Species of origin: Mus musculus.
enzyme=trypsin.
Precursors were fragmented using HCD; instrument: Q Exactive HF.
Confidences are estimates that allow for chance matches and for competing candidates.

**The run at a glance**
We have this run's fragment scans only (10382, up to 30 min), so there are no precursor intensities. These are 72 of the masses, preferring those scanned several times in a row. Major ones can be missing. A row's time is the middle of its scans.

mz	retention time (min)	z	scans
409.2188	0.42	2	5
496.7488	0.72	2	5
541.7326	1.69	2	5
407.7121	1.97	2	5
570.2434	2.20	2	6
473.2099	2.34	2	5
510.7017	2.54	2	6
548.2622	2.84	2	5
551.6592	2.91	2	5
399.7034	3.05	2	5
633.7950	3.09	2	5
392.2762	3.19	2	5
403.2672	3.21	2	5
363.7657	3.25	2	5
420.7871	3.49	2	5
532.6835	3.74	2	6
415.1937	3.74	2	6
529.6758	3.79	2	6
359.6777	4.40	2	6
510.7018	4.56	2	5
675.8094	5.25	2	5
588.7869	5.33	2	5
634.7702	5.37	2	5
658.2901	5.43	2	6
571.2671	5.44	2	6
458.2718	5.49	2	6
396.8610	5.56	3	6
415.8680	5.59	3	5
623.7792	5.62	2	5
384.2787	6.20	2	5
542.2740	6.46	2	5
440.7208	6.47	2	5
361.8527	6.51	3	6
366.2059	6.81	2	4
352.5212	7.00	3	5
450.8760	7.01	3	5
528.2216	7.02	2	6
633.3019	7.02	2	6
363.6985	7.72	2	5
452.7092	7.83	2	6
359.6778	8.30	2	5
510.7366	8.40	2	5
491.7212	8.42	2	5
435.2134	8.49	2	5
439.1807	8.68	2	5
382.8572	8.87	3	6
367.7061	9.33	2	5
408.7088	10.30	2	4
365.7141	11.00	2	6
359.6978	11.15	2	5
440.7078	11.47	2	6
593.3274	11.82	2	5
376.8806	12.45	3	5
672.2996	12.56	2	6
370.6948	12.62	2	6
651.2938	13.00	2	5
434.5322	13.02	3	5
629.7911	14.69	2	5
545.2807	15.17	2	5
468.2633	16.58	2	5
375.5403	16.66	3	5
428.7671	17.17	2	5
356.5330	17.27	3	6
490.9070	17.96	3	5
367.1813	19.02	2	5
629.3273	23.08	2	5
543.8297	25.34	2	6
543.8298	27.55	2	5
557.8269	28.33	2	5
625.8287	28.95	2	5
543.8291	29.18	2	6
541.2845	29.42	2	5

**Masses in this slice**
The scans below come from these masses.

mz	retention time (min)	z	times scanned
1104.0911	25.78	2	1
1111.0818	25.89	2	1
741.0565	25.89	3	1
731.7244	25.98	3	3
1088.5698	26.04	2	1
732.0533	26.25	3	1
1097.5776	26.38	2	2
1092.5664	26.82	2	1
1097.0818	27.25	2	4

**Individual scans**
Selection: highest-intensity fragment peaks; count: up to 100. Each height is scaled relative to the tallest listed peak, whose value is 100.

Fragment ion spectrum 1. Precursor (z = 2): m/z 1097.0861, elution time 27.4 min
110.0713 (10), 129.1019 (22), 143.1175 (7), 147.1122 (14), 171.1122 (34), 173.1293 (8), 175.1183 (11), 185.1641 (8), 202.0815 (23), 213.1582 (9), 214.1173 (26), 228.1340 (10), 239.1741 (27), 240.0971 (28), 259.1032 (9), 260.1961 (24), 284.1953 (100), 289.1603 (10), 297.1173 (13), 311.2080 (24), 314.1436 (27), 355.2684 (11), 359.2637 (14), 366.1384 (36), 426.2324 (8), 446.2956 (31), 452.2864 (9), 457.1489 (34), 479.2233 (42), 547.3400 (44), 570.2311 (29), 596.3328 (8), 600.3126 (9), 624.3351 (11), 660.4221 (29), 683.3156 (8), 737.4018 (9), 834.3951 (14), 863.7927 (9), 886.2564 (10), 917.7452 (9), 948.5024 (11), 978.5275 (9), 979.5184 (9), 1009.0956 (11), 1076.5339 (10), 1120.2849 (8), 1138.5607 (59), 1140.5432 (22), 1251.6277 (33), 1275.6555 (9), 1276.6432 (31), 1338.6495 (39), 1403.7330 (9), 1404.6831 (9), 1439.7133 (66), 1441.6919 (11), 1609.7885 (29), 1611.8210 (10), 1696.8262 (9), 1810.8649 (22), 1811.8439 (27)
Ions assigned: b3 at 284.1953, y13 at 1439.7133, y10 at 1138.5607, y5 at 547.3400, y12 at 1338.6495, b2 at 171.1122, y11 at 1251.6277, y4 at 446.2956, y6 at 660.4221, internal VN at 214.1173, y2 at 260.1961, internal NS at 202.0815, y1-H2O at 129.1019, y1 at 147.1122, y3 at 359.2637, b7-NH3 at 624.3351, internal LV at 213.1582, internal NSG at 259.1032, y9 at 978.5275, internal LV-CO at 185.1641, a2 at 143.1175
Top hit: LGLVNSGLTSIC[Carbamidomethyl]C[Carbamidomethyl]SALTSVLK
Conf.: 99%

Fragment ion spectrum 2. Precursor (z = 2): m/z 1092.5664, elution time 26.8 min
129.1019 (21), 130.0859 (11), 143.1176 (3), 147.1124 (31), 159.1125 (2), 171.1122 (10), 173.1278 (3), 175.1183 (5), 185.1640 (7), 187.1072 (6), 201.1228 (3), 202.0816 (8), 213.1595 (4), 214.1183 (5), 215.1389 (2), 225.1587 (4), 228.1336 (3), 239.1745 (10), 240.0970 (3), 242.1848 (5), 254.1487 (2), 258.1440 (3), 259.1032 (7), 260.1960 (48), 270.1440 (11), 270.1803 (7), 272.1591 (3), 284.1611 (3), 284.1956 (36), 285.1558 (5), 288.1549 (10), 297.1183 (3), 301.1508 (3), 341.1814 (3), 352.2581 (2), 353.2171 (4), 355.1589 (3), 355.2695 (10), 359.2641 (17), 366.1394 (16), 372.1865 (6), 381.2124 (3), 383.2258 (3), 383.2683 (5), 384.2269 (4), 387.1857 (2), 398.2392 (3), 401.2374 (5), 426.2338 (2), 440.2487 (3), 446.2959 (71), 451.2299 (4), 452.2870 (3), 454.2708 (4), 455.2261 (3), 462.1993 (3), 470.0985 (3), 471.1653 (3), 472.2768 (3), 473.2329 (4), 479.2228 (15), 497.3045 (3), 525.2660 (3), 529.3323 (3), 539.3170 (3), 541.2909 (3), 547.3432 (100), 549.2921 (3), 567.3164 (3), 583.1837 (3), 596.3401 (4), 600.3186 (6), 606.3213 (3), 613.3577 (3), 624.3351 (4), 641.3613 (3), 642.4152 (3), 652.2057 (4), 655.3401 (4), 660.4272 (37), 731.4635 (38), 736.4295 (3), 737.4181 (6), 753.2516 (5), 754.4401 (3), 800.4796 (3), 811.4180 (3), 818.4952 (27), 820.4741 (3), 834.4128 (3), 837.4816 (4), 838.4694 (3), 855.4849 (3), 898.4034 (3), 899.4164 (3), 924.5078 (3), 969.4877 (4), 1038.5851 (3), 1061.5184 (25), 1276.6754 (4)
Compared with scan 1, the neutral mass is about 9.04 Da lighter. Recurring here: scan 1's b2, b3, y1, y2, y3, y4, y5 and y6. Moved by the same mass: that scan's y9 to 969.4877.
Ions assigned: y5 at 547.3432, y4 at 446.2959, y2 at 260.1960, y7 at 731.4635, y6 at 660.4272, b3 at 284.1956, y1 at 147.1124, y8 at 818.4952, y1-H2O at 129.1019, y3 at 359.2641, y1-NH3 at 130.0859, internal TSV-H2O at 270.1440, a4 at 355.2695, b2 at 171.1122, internal TSV at 288.1549, internal NS at 202.0816, internal LV-CO at 185.1640, internal NSG at 259.1032, internal GLV at 270.1803, b8-NH3 at 737.4181, internal SV at 187.1072, internal NSGL at 372.1865, y2-H2O at 242.1848, b4 at 383.2683, internal VN at 214.1183, internal LTSV at 401.2374, b7-NH3 at 624.3351, y9 at 969.4877, b9-H2O at 837.4816, internal LV at 213.1595, b9 at 855.4849, b7 at 641.3613, internal SGL at 258.1440, y6-H2O at 642.4152, y8-H2O at 800.4796, b9-NH3 at 838.4694, internal VNS at 301.1508, internal TSIC[Carbamidomethyl] at 462.1993, b11-NH3 at 1038.5851, y5-H2O at 529.3323, internal SI-CO at 173.1278, b6-NH3 at 567.3164, a2 at 143.1176, internal SI at 201.1228, b5 at 497.3045, b8-H2O at 736.4295, internal C[Carbamidomethyl]C[Trioxidation]SA at 470.0985, b10-H2O at 924.5078, internal GLT at 272.1591, b8 at 754.4401, internal SV-CO at 159.1125, internal LT at 215.1389, internal GLT-H2O at 254.1487
Top hit: LGLVNSGLTSIC[Carbamidomethyl]C[Trioxidation]SALTSVLK
Conf.: 90%

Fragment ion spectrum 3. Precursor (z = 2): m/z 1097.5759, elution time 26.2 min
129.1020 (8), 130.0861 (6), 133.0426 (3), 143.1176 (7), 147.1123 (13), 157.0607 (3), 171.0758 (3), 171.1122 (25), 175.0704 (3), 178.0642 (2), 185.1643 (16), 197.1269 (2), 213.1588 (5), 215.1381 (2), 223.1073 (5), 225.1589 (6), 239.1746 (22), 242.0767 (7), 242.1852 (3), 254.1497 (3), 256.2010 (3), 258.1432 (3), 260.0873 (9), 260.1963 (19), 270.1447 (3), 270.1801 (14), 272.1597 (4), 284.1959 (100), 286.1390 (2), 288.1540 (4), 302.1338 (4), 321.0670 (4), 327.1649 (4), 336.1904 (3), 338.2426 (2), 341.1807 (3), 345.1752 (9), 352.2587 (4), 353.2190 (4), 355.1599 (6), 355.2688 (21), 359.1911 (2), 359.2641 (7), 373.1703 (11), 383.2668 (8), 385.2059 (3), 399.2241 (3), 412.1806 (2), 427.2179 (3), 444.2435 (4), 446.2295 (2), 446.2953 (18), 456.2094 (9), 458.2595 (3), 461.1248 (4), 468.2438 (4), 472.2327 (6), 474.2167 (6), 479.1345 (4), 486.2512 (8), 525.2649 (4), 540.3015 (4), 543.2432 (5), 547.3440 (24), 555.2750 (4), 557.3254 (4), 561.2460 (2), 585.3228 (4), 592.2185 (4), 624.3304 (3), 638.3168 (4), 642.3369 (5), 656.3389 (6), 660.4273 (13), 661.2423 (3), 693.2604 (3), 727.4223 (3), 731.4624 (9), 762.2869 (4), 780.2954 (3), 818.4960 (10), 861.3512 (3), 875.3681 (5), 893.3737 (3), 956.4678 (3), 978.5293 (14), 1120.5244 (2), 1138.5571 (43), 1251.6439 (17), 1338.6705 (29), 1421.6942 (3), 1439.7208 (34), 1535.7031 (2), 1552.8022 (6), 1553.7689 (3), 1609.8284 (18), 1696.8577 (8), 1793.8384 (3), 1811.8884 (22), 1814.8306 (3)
Compared with scan 1, this peptide measures about 0.98 Da heavier. Recurring here: scan 1's y4, y5, y6, y9, y10, y11, y12 and y13.
Ions assigned: b3 at 284.1959, y10 at 1138.5571, y13 at 1439.7208, y12 at 1338.6705, b2 at 171.1122, y5 at 547.3440, y17 at 1811.8884, a4 at 355.2688, y2 at 260.1963, y15 at 1609.8284, y4 at 446.2953, y11 at 1251.6439, internal LV-CO at 185.1643, internal GLV at 270.1801, y9 at 978.5293, y1 at 147.1123, y6 at 660.4273, internal N[Deamidated]SGL at 373.1703, y8 at 818.4960, y7 at 731.4624, internal N[Deamidated]SG at 260.0873, b4 at 383.2668, y1-H2O at 129.1020, y16 at 1696.8577, a2 at 143.1176, y3 at 359.2641, internal N[Deamidated]SG-H2O at 242.0767, y14 at 1552.8022, y1-NH3 at 130.0861, internal LV at 213.1588, b6 at 585.3228, internal VN[Deamidated]S at 302.1338, internal C[Carbamidomethyl]C[Carbamidomethyl]SA at 479.1345, internal GLT at 272.1597, a6 at 557.3254, internal C[Carbamidomethyl]C[Carbamidomethyl] at 321.0670, internal TSV at 288.1540, y2-H2O at 242.1852, internal TSV-H2O at 270.1447, internal GLVN[Deamidated] at 385.2059, a3 at 256.2010, immonium C(cam) at 133.0426, b7-H2O at 624.3304, internal SGL at 258.1432, internal GLT-H2O at 254.1497, internal LT at 215.1381, internal SGLT at 359.1911, internal LT-H2O at 197.1269
Top hit: LGLVN[Deamidated]SGLTSIC[Carbamidomethyl]C[Carbamidomethyl]SALTSVLK
Conf.: 99%

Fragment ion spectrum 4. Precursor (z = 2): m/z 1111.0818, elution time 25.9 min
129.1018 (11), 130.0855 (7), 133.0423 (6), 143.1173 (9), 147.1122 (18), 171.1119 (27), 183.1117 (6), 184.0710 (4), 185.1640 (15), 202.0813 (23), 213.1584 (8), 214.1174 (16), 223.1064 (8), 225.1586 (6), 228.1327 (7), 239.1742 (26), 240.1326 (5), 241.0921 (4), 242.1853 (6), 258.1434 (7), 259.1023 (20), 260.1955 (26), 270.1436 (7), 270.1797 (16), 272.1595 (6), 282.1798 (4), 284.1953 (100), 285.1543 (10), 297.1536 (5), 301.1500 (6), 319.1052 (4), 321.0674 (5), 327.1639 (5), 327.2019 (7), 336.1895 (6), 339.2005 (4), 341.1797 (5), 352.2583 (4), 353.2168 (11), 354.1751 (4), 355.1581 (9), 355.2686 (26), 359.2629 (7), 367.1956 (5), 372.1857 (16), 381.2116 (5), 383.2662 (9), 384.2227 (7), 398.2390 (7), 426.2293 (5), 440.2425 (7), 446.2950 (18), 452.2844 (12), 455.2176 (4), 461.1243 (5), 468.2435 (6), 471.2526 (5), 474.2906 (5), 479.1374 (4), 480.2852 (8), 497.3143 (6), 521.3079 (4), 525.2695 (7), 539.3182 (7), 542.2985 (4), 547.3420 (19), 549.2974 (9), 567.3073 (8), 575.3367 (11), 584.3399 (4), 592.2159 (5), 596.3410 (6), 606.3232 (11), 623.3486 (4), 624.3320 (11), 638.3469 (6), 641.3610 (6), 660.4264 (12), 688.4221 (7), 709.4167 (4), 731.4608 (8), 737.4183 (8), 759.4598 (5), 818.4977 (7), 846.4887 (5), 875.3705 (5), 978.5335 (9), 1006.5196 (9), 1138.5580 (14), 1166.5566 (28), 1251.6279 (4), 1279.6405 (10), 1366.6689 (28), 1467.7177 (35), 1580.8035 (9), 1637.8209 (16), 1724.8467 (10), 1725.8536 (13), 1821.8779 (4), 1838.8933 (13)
Ions assigned: b3 at 284.1953, y13 at 1467.7177, y12 at 1366.6689, y10 at 1166.5566, b2 at 171.1119, y2 at 260.1955, a4 at 355.2686, internal NS at 202.0813, internal NSG at 259.1023, y5 at 547.3420, y1 at 147.1122, y4 at 446.2950, internal GLV at 270.1797, internal VN at 214.1174, internal NSGL at 372.1857, y15 at 1637.8209, internal LV-CO at 185.1640, y16 isotope at 1725.8536, y17 at 1838.8933, y6 at 660.4264, y1-H2O at 129.1018, b7-NH3 at 624.3320, y16 at 1724.8467, y11 at 1279.6405, y14 at 1580.8035, a2 at 143.1173, y9 at 1006.5196, b4 at 383.2662, internal LV at 213.1584, b5-NH3 at 480.2852, y7 at 731.4608, b6-NH3 at 567.3073, b8-NH3 at 737.4183, y1-NH3 at 130.0855, internal SGL at 258.1434, internal LVN at 327.2019, internal GLVN at 384.2227, y3 at 359.2629, b7 at 641.3610, y2-H2O at 242.1853, immonium C(cam) at 133.0423, internal VNS at 301.1500, internal GLT at 272.1595, b5 at 497.3143, internal C[Carbamidomethyl]C[Carbamidomethyl] at 321.0674, y8 at 846.4887, internal SGL-H2O at 240.1326, b7-H2O at 623.3486, internal NSG-H2O at 241.0921, b6 at 584.3399, internal NS-H2O at 184.0710, y17-NH3 at 1821.8779
Top hit: LGLVNSGLTSIC[Carbamidomethyl]C[Carbamidomethyl]S[Formyl]ALTSVLK
Conf.: 45%
Other contenders: LGLVNSGLTSIC[Carbamidomethyl]C[Carbamidomethyl]SALT[Formyl]SVLK (20%); LGLVNSGLTS[Formyl]IC[Carbamidomethyl]C[Carbamidomethyl]SALTSVLK (15%); LGLVNSGLTSIC[Carbamidomethyl]C[Carbamidomethyl]SALTS[Formyl]VLK (10%)

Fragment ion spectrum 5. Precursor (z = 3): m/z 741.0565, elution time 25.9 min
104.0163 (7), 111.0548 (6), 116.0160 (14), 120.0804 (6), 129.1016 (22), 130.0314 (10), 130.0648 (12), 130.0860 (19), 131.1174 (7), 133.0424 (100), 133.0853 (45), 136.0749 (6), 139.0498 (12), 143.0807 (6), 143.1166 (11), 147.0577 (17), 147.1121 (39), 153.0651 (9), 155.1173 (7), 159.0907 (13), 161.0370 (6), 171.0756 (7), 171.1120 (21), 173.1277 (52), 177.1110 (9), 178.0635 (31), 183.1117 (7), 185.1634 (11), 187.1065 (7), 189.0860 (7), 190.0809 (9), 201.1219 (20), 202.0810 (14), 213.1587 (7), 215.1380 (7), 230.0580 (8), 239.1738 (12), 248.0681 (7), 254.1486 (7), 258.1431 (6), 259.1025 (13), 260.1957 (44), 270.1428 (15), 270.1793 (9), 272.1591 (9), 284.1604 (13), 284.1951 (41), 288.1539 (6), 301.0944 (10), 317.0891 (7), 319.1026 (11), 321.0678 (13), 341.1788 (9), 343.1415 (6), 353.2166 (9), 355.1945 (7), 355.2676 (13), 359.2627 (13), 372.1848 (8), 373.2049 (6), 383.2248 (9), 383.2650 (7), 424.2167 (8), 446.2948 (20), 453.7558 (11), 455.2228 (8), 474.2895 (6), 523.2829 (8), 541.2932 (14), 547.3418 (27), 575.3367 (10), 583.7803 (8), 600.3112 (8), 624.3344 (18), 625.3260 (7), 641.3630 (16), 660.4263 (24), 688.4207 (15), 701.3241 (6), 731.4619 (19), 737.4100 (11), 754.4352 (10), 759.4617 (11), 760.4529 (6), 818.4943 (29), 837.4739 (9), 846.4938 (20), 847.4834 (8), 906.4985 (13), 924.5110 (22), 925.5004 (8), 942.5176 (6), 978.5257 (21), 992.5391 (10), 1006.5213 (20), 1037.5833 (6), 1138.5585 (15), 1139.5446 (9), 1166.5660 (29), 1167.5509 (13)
Relative to scan 1, this peptide measures about 27.99 Da heavier. The peaks in common include that scan's b2, b3, y1, y2, y3, y4, y5 and y6. Moved by the same mass: that scan's y9 to 1006.5213.
Ions assigned: immonium C(cam) at 133.0424, y2 at 260.1957, b3 at 284.1951, y1 at 147.1121, y5 at 547.3418, y6 at 660.4263, b10-H2O at 924.5110, y1-H2O at 129.1016, b2 at 171.1120, y8 at 846.4938, y4 at 446.2948, y9 at 1006.5213, y1-NH3 at 130.0860, y7 at 731.4619, b7-NH3 at 624.3344, b7 at 641.3630, internal TSV-H2O at 270.1428, a4 at 355.2676, internal NSG at 259.1025, y3 at 359.2627, a2 at 143.1166, b8-NH3 at 737.4100, b8 at 754.4352, internal GLT at 272.1591, b9-H2O at 837.4739, internal GLV at 270.1793, b10-NH3 at 925.5004, y10++ at 583.7803, internal NSGL at 372.1848, b4 at 383.2650, y4-NH3++ at 215.1380, internal GLT-H2O at 254.1486, b11-H2O at 1037.5833, b10 at 942.5176, internal SGL at 258.1431, internal ALTS at 373.2049, internal TSV at 288.1539
Top hit: LGLVNSGLTSIC[Carbamidomethyl]C[Carbamidomethyl]S[Formyl]ALTSVLK
Conf.: 75%
Other contenders: LGLVNSGLTSIC[Carbamidomethyl]C[Carbamidomethyl]SALT[Formyl]SVLK (10%)

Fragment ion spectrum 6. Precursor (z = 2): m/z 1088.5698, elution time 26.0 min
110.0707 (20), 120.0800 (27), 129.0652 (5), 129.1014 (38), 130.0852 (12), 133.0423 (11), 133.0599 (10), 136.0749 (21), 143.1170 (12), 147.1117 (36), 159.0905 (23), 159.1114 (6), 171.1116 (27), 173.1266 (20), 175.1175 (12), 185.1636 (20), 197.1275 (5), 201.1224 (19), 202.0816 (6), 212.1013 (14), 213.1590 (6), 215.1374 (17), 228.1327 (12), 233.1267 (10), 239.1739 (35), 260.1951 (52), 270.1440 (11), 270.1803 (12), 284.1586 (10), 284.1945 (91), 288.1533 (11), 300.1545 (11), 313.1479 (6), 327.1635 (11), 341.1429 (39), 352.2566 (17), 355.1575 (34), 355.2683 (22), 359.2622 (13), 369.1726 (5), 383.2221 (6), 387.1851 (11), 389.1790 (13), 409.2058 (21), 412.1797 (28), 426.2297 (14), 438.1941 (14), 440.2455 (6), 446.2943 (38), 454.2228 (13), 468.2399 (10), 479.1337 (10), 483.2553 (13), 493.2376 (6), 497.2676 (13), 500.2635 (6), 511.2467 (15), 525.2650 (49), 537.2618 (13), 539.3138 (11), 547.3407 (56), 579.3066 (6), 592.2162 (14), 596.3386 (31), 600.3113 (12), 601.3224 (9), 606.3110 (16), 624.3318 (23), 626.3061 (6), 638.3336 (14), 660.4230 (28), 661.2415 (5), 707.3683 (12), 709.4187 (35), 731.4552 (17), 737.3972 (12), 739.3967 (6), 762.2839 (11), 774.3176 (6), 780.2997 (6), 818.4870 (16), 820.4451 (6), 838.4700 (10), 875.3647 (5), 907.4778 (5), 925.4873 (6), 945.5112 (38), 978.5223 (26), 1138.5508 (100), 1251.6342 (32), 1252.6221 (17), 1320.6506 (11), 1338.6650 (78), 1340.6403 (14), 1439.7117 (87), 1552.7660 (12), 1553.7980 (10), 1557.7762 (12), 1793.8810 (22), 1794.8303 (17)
Relative to scan 1, this peptide measures about 17.03 Da lighter. Shared peaks include scan 1's y4, y5, y6, y9, y10, y11, y12 and y13.
Ions assigned: y10 at 1138.5508, b3 at 284.1945, y13 at 1439.7117, y12 at 1338.6650, y5 at 547.3407, y2 at 260.1951, internal VN[Ammonia-loss]SG at 341.1429, y4 at 446.2943, y1-H2O at 129.1014, y1 at 147.1117, internal N[Ammonia-loss]SGL at 355.1575, y11 at 1251.6342, a7 at 596.3386, y6 at 660.4230, b2 at 171.1116, y9 at 978.5223, b7 at 624.3318, internal LV-CO at 185.1636, internal SI-CO at 173.1266, internal SI at 201.1224, y7 at 731.4552, internal LT at 215.1374, y8 at 818.4870, y3 at 359.2622, a2 at 143.1170, y1-NH3 at 130.0852, internal GLV at 270.1803, y12-H2O at 1320.6506, immonium C(cam) at 133.0423, internal TSV at 288.1533, internal TSV-H2O at 270.1440, internal C[Carbamidomethyl]C[Carbamidomethyl]SA at 479.1337, b10 at 925.4873, internal LV at 213.1590, b9-H2O at 820.4451, internal LT-H2O at 197.1275, b10-H2O at 907.4778
Top hit: LGLVN[Ammonia-loss]SGLTSIC[Carbamidomethyl]C[Carbamidomethyl]SALTSVLK
Conf.: 70%

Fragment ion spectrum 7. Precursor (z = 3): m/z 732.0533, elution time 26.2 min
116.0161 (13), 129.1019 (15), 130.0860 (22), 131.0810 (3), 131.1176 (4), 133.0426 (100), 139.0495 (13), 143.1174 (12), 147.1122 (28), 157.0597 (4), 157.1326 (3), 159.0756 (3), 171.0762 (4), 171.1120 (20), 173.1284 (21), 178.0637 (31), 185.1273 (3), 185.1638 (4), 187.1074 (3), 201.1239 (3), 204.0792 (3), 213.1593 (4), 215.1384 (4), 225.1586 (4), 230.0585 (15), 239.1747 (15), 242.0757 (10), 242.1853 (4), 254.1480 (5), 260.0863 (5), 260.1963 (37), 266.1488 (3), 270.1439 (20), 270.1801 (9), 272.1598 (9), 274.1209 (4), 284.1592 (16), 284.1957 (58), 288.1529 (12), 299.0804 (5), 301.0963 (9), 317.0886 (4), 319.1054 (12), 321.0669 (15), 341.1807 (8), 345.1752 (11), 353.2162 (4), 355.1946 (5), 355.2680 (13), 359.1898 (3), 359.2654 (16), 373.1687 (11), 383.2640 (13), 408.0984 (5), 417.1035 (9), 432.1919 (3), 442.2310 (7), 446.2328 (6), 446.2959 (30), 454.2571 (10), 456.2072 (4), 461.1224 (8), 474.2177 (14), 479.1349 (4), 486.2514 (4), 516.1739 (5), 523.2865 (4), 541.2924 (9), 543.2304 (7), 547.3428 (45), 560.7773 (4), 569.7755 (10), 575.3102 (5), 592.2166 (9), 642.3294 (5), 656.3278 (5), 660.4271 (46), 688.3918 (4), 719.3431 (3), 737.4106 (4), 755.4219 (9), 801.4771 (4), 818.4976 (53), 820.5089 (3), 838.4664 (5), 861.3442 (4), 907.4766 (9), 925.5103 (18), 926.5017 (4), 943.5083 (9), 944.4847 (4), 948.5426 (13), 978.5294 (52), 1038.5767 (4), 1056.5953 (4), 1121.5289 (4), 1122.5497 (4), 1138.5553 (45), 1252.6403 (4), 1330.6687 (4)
Same neutral mass as scan 3, in a different charge state and at about the same time. Shared peaks include that scan's y2, y3, y4, y5, y6, y8, y9 and y10.
Ions assigned: immonium C(cam) at 133.0426, b3 at 284.1957, y8 at 818.4976, y9 at 978.5294, y6 at 660.4271, y10 at 1138.5553, y5 at 547.3428, y2 at 260.1963, y4 at 446.2959, y1 at 147.1122, y1-NH3 at 130.0860, internal SI-CO at 173.1284, internal TSV-H2O at 270.1439, b2 at 171.1120, y3 at 359.2654, internal C[Carbamidomethyl]C[Carbamidomethyl] at 321.0669, y1-H2O at 129.1019, a4 at 355.2680, b4 at 383.2640, internal C[Carbamidomethyl]SA at 319.1054, a2 at 143.1174, internal TSV at 288.1529, internal N[Deamidated]SGL at 373.1687, internal N[Deamidated]SG-H2O at 242.0757, y10++ at 569.7755, b10 at 943.5083, internal C[Carbamidomethyl]SA-H2O at 301.0963, internal GLT at 272.1598, internal GLV at 270.1801, b8 at 755.4219, internal GLT-H2O at 254.1480, internal N[Deamidated]SG at 260.0863, internal C[Carbamidomethyl]C[Carbamidomethyl]S at 408.0984, b9-H2O at 838.4664, b11-H2O at 1038.5767, y2-H2O at 242.1853, internal IC[Carbamidomethyl] at 274.1209, internal LV-CO at 185.1638, y10-H2O++ at 560.7773, b11 at 1056.5953, internal LV at 213.1593, b8-H2O at 737.4106, internal C[Carbamidomethyl]C[Carbamidomethyl]SA at 479.1349, y10-NH3 at 1121.5289, y4-NH3++ at 215.1384, internal SGLT at 359.1898, internal SA-CO at 131.0810, internal AL at 185.1273, internal C[Carbamidomethyl]SAL at 432.1919, internal SV at 187.1074, internal SI at 201.1239, internal SA at 159.0756, internal AL-CO at 157.1326
Top hit: LGLVN[Deamidated]SGLTSIC[Carbamidomethyl]C[Carbamidomethyl]SALTSVLK
Conf.: 95%

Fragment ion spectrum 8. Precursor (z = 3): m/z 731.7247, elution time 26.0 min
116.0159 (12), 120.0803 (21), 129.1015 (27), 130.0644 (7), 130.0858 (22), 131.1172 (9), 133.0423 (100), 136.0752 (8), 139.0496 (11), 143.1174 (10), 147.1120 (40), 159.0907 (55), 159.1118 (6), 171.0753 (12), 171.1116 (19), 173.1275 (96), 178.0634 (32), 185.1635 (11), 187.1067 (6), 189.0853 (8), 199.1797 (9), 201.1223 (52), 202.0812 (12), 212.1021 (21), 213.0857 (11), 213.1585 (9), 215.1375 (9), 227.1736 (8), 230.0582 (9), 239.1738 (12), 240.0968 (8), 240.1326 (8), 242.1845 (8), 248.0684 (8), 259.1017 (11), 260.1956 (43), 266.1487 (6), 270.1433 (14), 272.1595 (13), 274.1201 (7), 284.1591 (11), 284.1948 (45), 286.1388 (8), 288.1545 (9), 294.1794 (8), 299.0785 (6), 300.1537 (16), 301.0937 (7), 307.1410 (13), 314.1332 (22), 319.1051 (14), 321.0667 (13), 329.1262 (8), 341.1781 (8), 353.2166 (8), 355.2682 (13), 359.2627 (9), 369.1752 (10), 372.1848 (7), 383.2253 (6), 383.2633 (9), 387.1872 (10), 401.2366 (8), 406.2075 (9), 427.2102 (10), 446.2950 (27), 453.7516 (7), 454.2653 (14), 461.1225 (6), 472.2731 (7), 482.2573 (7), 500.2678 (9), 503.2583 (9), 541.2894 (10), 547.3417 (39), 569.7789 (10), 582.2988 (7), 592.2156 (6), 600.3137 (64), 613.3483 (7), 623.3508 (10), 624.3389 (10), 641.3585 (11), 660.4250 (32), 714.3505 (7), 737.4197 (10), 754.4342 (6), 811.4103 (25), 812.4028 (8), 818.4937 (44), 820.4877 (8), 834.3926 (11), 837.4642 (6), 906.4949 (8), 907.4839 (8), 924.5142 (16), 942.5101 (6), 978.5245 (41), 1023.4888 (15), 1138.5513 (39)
The same neutral mass as scan 1, in a different charge state. Recurring here: scan 1's y1, y2, y3, y4, y5, y6, y9 and y10.
Ions assigned: immonium C(cam) at 133.0423, b3 at 284.1948, y8 at 818.4937, y2 at 260.1956, y9 at 978.5245, y1 at 147.1120, y5 at 547.3417, y10 at 1138.5513, y6 at 660.4250, y1-H2O at 129.1015, y4 at 446.2950, y1-NH3 at 130.0858, b2 at 171.1116, b10-H2O at 924.5142, internal C[Carbamidomethyl]SA at 319.1051, internal TSV-H2O at 270.1433, internal GLT at 272.1595, a4 at 355.2682, internal NSG at 259.1017, b7 at 641.3585, a2 at 143.1174, b8-NH3 at 737.4197, y10++ at 569.7789, b7-H2O at 623.3508, internal TSV at 288.1545, b4 at 383.2633, y4-NH3++ at 215.1375, y3 at 359.2627, y8-NH3++ at 401.2366, y2-H2O at 242.1845, internal NSGL at 372.1848, internal C[Carbamidomethyl]SA-H2O at 301.0937, b8 at 754.4342
Top hit: LGLVNSGLTSIC[Carbamidomethyl]C[Carbamidomethyl]SALTSVLK
Conf.: 99%

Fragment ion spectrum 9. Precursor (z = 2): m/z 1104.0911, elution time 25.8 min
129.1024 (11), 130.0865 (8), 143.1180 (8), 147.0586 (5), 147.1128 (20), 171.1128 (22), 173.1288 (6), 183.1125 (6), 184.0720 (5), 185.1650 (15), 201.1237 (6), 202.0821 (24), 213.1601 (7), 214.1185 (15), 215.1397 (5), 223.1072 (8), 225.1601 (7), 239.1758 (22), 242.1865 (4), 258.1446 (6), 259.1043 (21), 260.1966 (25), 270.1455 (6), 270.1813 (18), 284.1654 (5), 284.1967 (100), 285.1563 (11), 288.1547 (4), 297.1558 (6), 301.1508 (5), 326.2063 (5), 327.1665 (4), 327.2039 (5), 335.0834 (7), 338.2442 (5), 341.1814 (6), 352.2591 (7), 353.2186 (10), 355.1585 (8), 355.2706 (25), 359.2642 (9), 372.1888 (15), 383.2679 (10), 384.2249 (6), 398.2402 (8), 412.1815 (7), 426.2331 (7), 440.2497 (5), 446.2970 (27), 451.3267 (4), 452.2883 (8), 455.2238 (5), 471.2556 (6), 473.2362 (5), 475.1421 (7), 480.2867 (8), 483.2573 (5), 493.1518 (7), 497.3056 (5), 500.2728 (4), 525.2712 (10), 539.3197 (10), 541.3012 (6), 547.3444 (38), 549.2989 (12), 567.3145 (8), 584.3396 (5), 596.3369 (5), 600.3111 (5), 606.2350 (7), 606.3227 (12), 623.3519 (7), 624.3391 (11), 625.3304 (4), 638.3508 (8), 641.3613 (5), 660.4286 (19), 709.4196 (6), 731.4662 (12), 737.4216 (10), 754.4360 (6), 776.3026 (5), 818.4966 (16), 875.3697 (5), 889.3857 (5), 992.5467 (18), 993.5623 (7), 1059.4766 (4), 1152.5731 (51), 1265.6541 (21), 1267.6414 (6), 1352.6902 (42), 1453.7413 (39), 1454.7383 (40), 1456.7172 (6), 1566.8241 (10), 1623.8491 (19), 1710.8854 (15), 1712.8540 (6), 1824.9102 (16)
Compared with scan 1, the neutral mass is about 14.01 Da heavier. Shared peaks include that scan's b2, b3, y1, y2, y3, y4, y5 and y6. Shifted by that mass: scan 1's y9 to 992.5467, y10 to 1152.5731, y11 to 1265.6541, y13 to 1453.7413.
Ions assigned: b3 at 284.1967, y10 at 1152.5731, y12 at 1352.6902, y13 isotope at 1454.7383, y13 at 1453.7413, y5 at 547.3444, y4 at 446.2970, y2 at 260.1966, a4 at 355.2706, internal NS at 202.0821, b2 at 171.1128, internal NSG at 259.1043, y11 at 1265.6541, y1 at 147.1128, y6 at 660.4286, y15 at 1623.8491, y9 at 992.5467, internal GLV at 270.1813, y17 at 1824.9102, y8 at 818.4966, internal NSGL at 372.1888, y16 at 1710.8854, internal VN at 214.1185, internal LV-CO at 185.1650, y7 at 731.4662, y1-H2O at 129.1024, b7-NH3 at 624.3391, y14 at 1566.8241, b4 at 383.2679, b8-NH3 at 737.4216, y3 at 359.2642, y1-NH3 at 130.0865, b6-NH3 at 567.3145, a2 at 143.1180, internal LV at 213.1601, b7-H2O at 623.3519, internal C[Carbamidomethyl]C[Propionamide]SA at 493.1518, internal C[Carbamidomethyl]C[Propionamide] at 335.0834, internal SI at 201.1237, internal GLVN at 384.2249, internal SGL at 258.1446, internal SI-CO at 173.1288, internal TSV-H2O at 270.1455, internal SI-H2O at 183.1125, b5 at 497.3056, b7 at 641.3613, internal NS-H2O at 184.0720, b6 at 584.3396, internal LT at 215.1397, internal VNS at 301.1508, internal LVN at 327.2039, internal TSV at 288.1547, y2-H2O at 242.1865
Top hit: LGLVNSGLTSIC[Carbamidomethyl]C[Propionamide]SALTSVLK
Conf.: 90%

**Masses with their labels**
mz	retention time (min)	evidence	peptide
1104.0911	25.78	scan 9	LGLVNSGLTSIC[Carbamidomethyl]C[Propionamide]SALTSVLK
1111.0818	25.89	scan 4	LGLVNSGLTSIC[Carbamidomethyl]C[Carbamidomethyl]S[Formyl]ALTSVLK (site uncertain)
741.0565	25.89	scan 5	LGLVNSGLTSIC[Carbamidomethyl]C[Carbamidomethyl]S[Formyl]ALTSVLK (site uncertain)
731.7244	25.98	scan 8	LGLVNSGLTSIC[Carbamidomethyl]C[Carbamidomethyl]SALTSVLK
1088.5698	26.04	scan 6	LGLVN[Ammonia-loss]SGLTSIC[Carbamidomethyl]C[Carbamidomethyl]SALTSVLK (uncertain)
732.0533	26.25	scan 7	LGLVN[Deamidated]SGLTSIC[Carbamidomethyl]C[Carbamidomethyl]SALTSVLK
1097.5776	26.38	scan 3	LGLVN[Deamidated]SGLTSIC[Carbamidomethyl]C[Carbamidomethyl]SALTSVLK
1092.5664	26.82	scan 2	LGLVNSGLTSIC[Carbamidomethyl]C[Trioxidation]SALTSVLK
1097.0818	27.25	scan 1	LGLVNSGLTSIC[Carbamidomethyl]C[Carbamidomethyl]SALTSVLK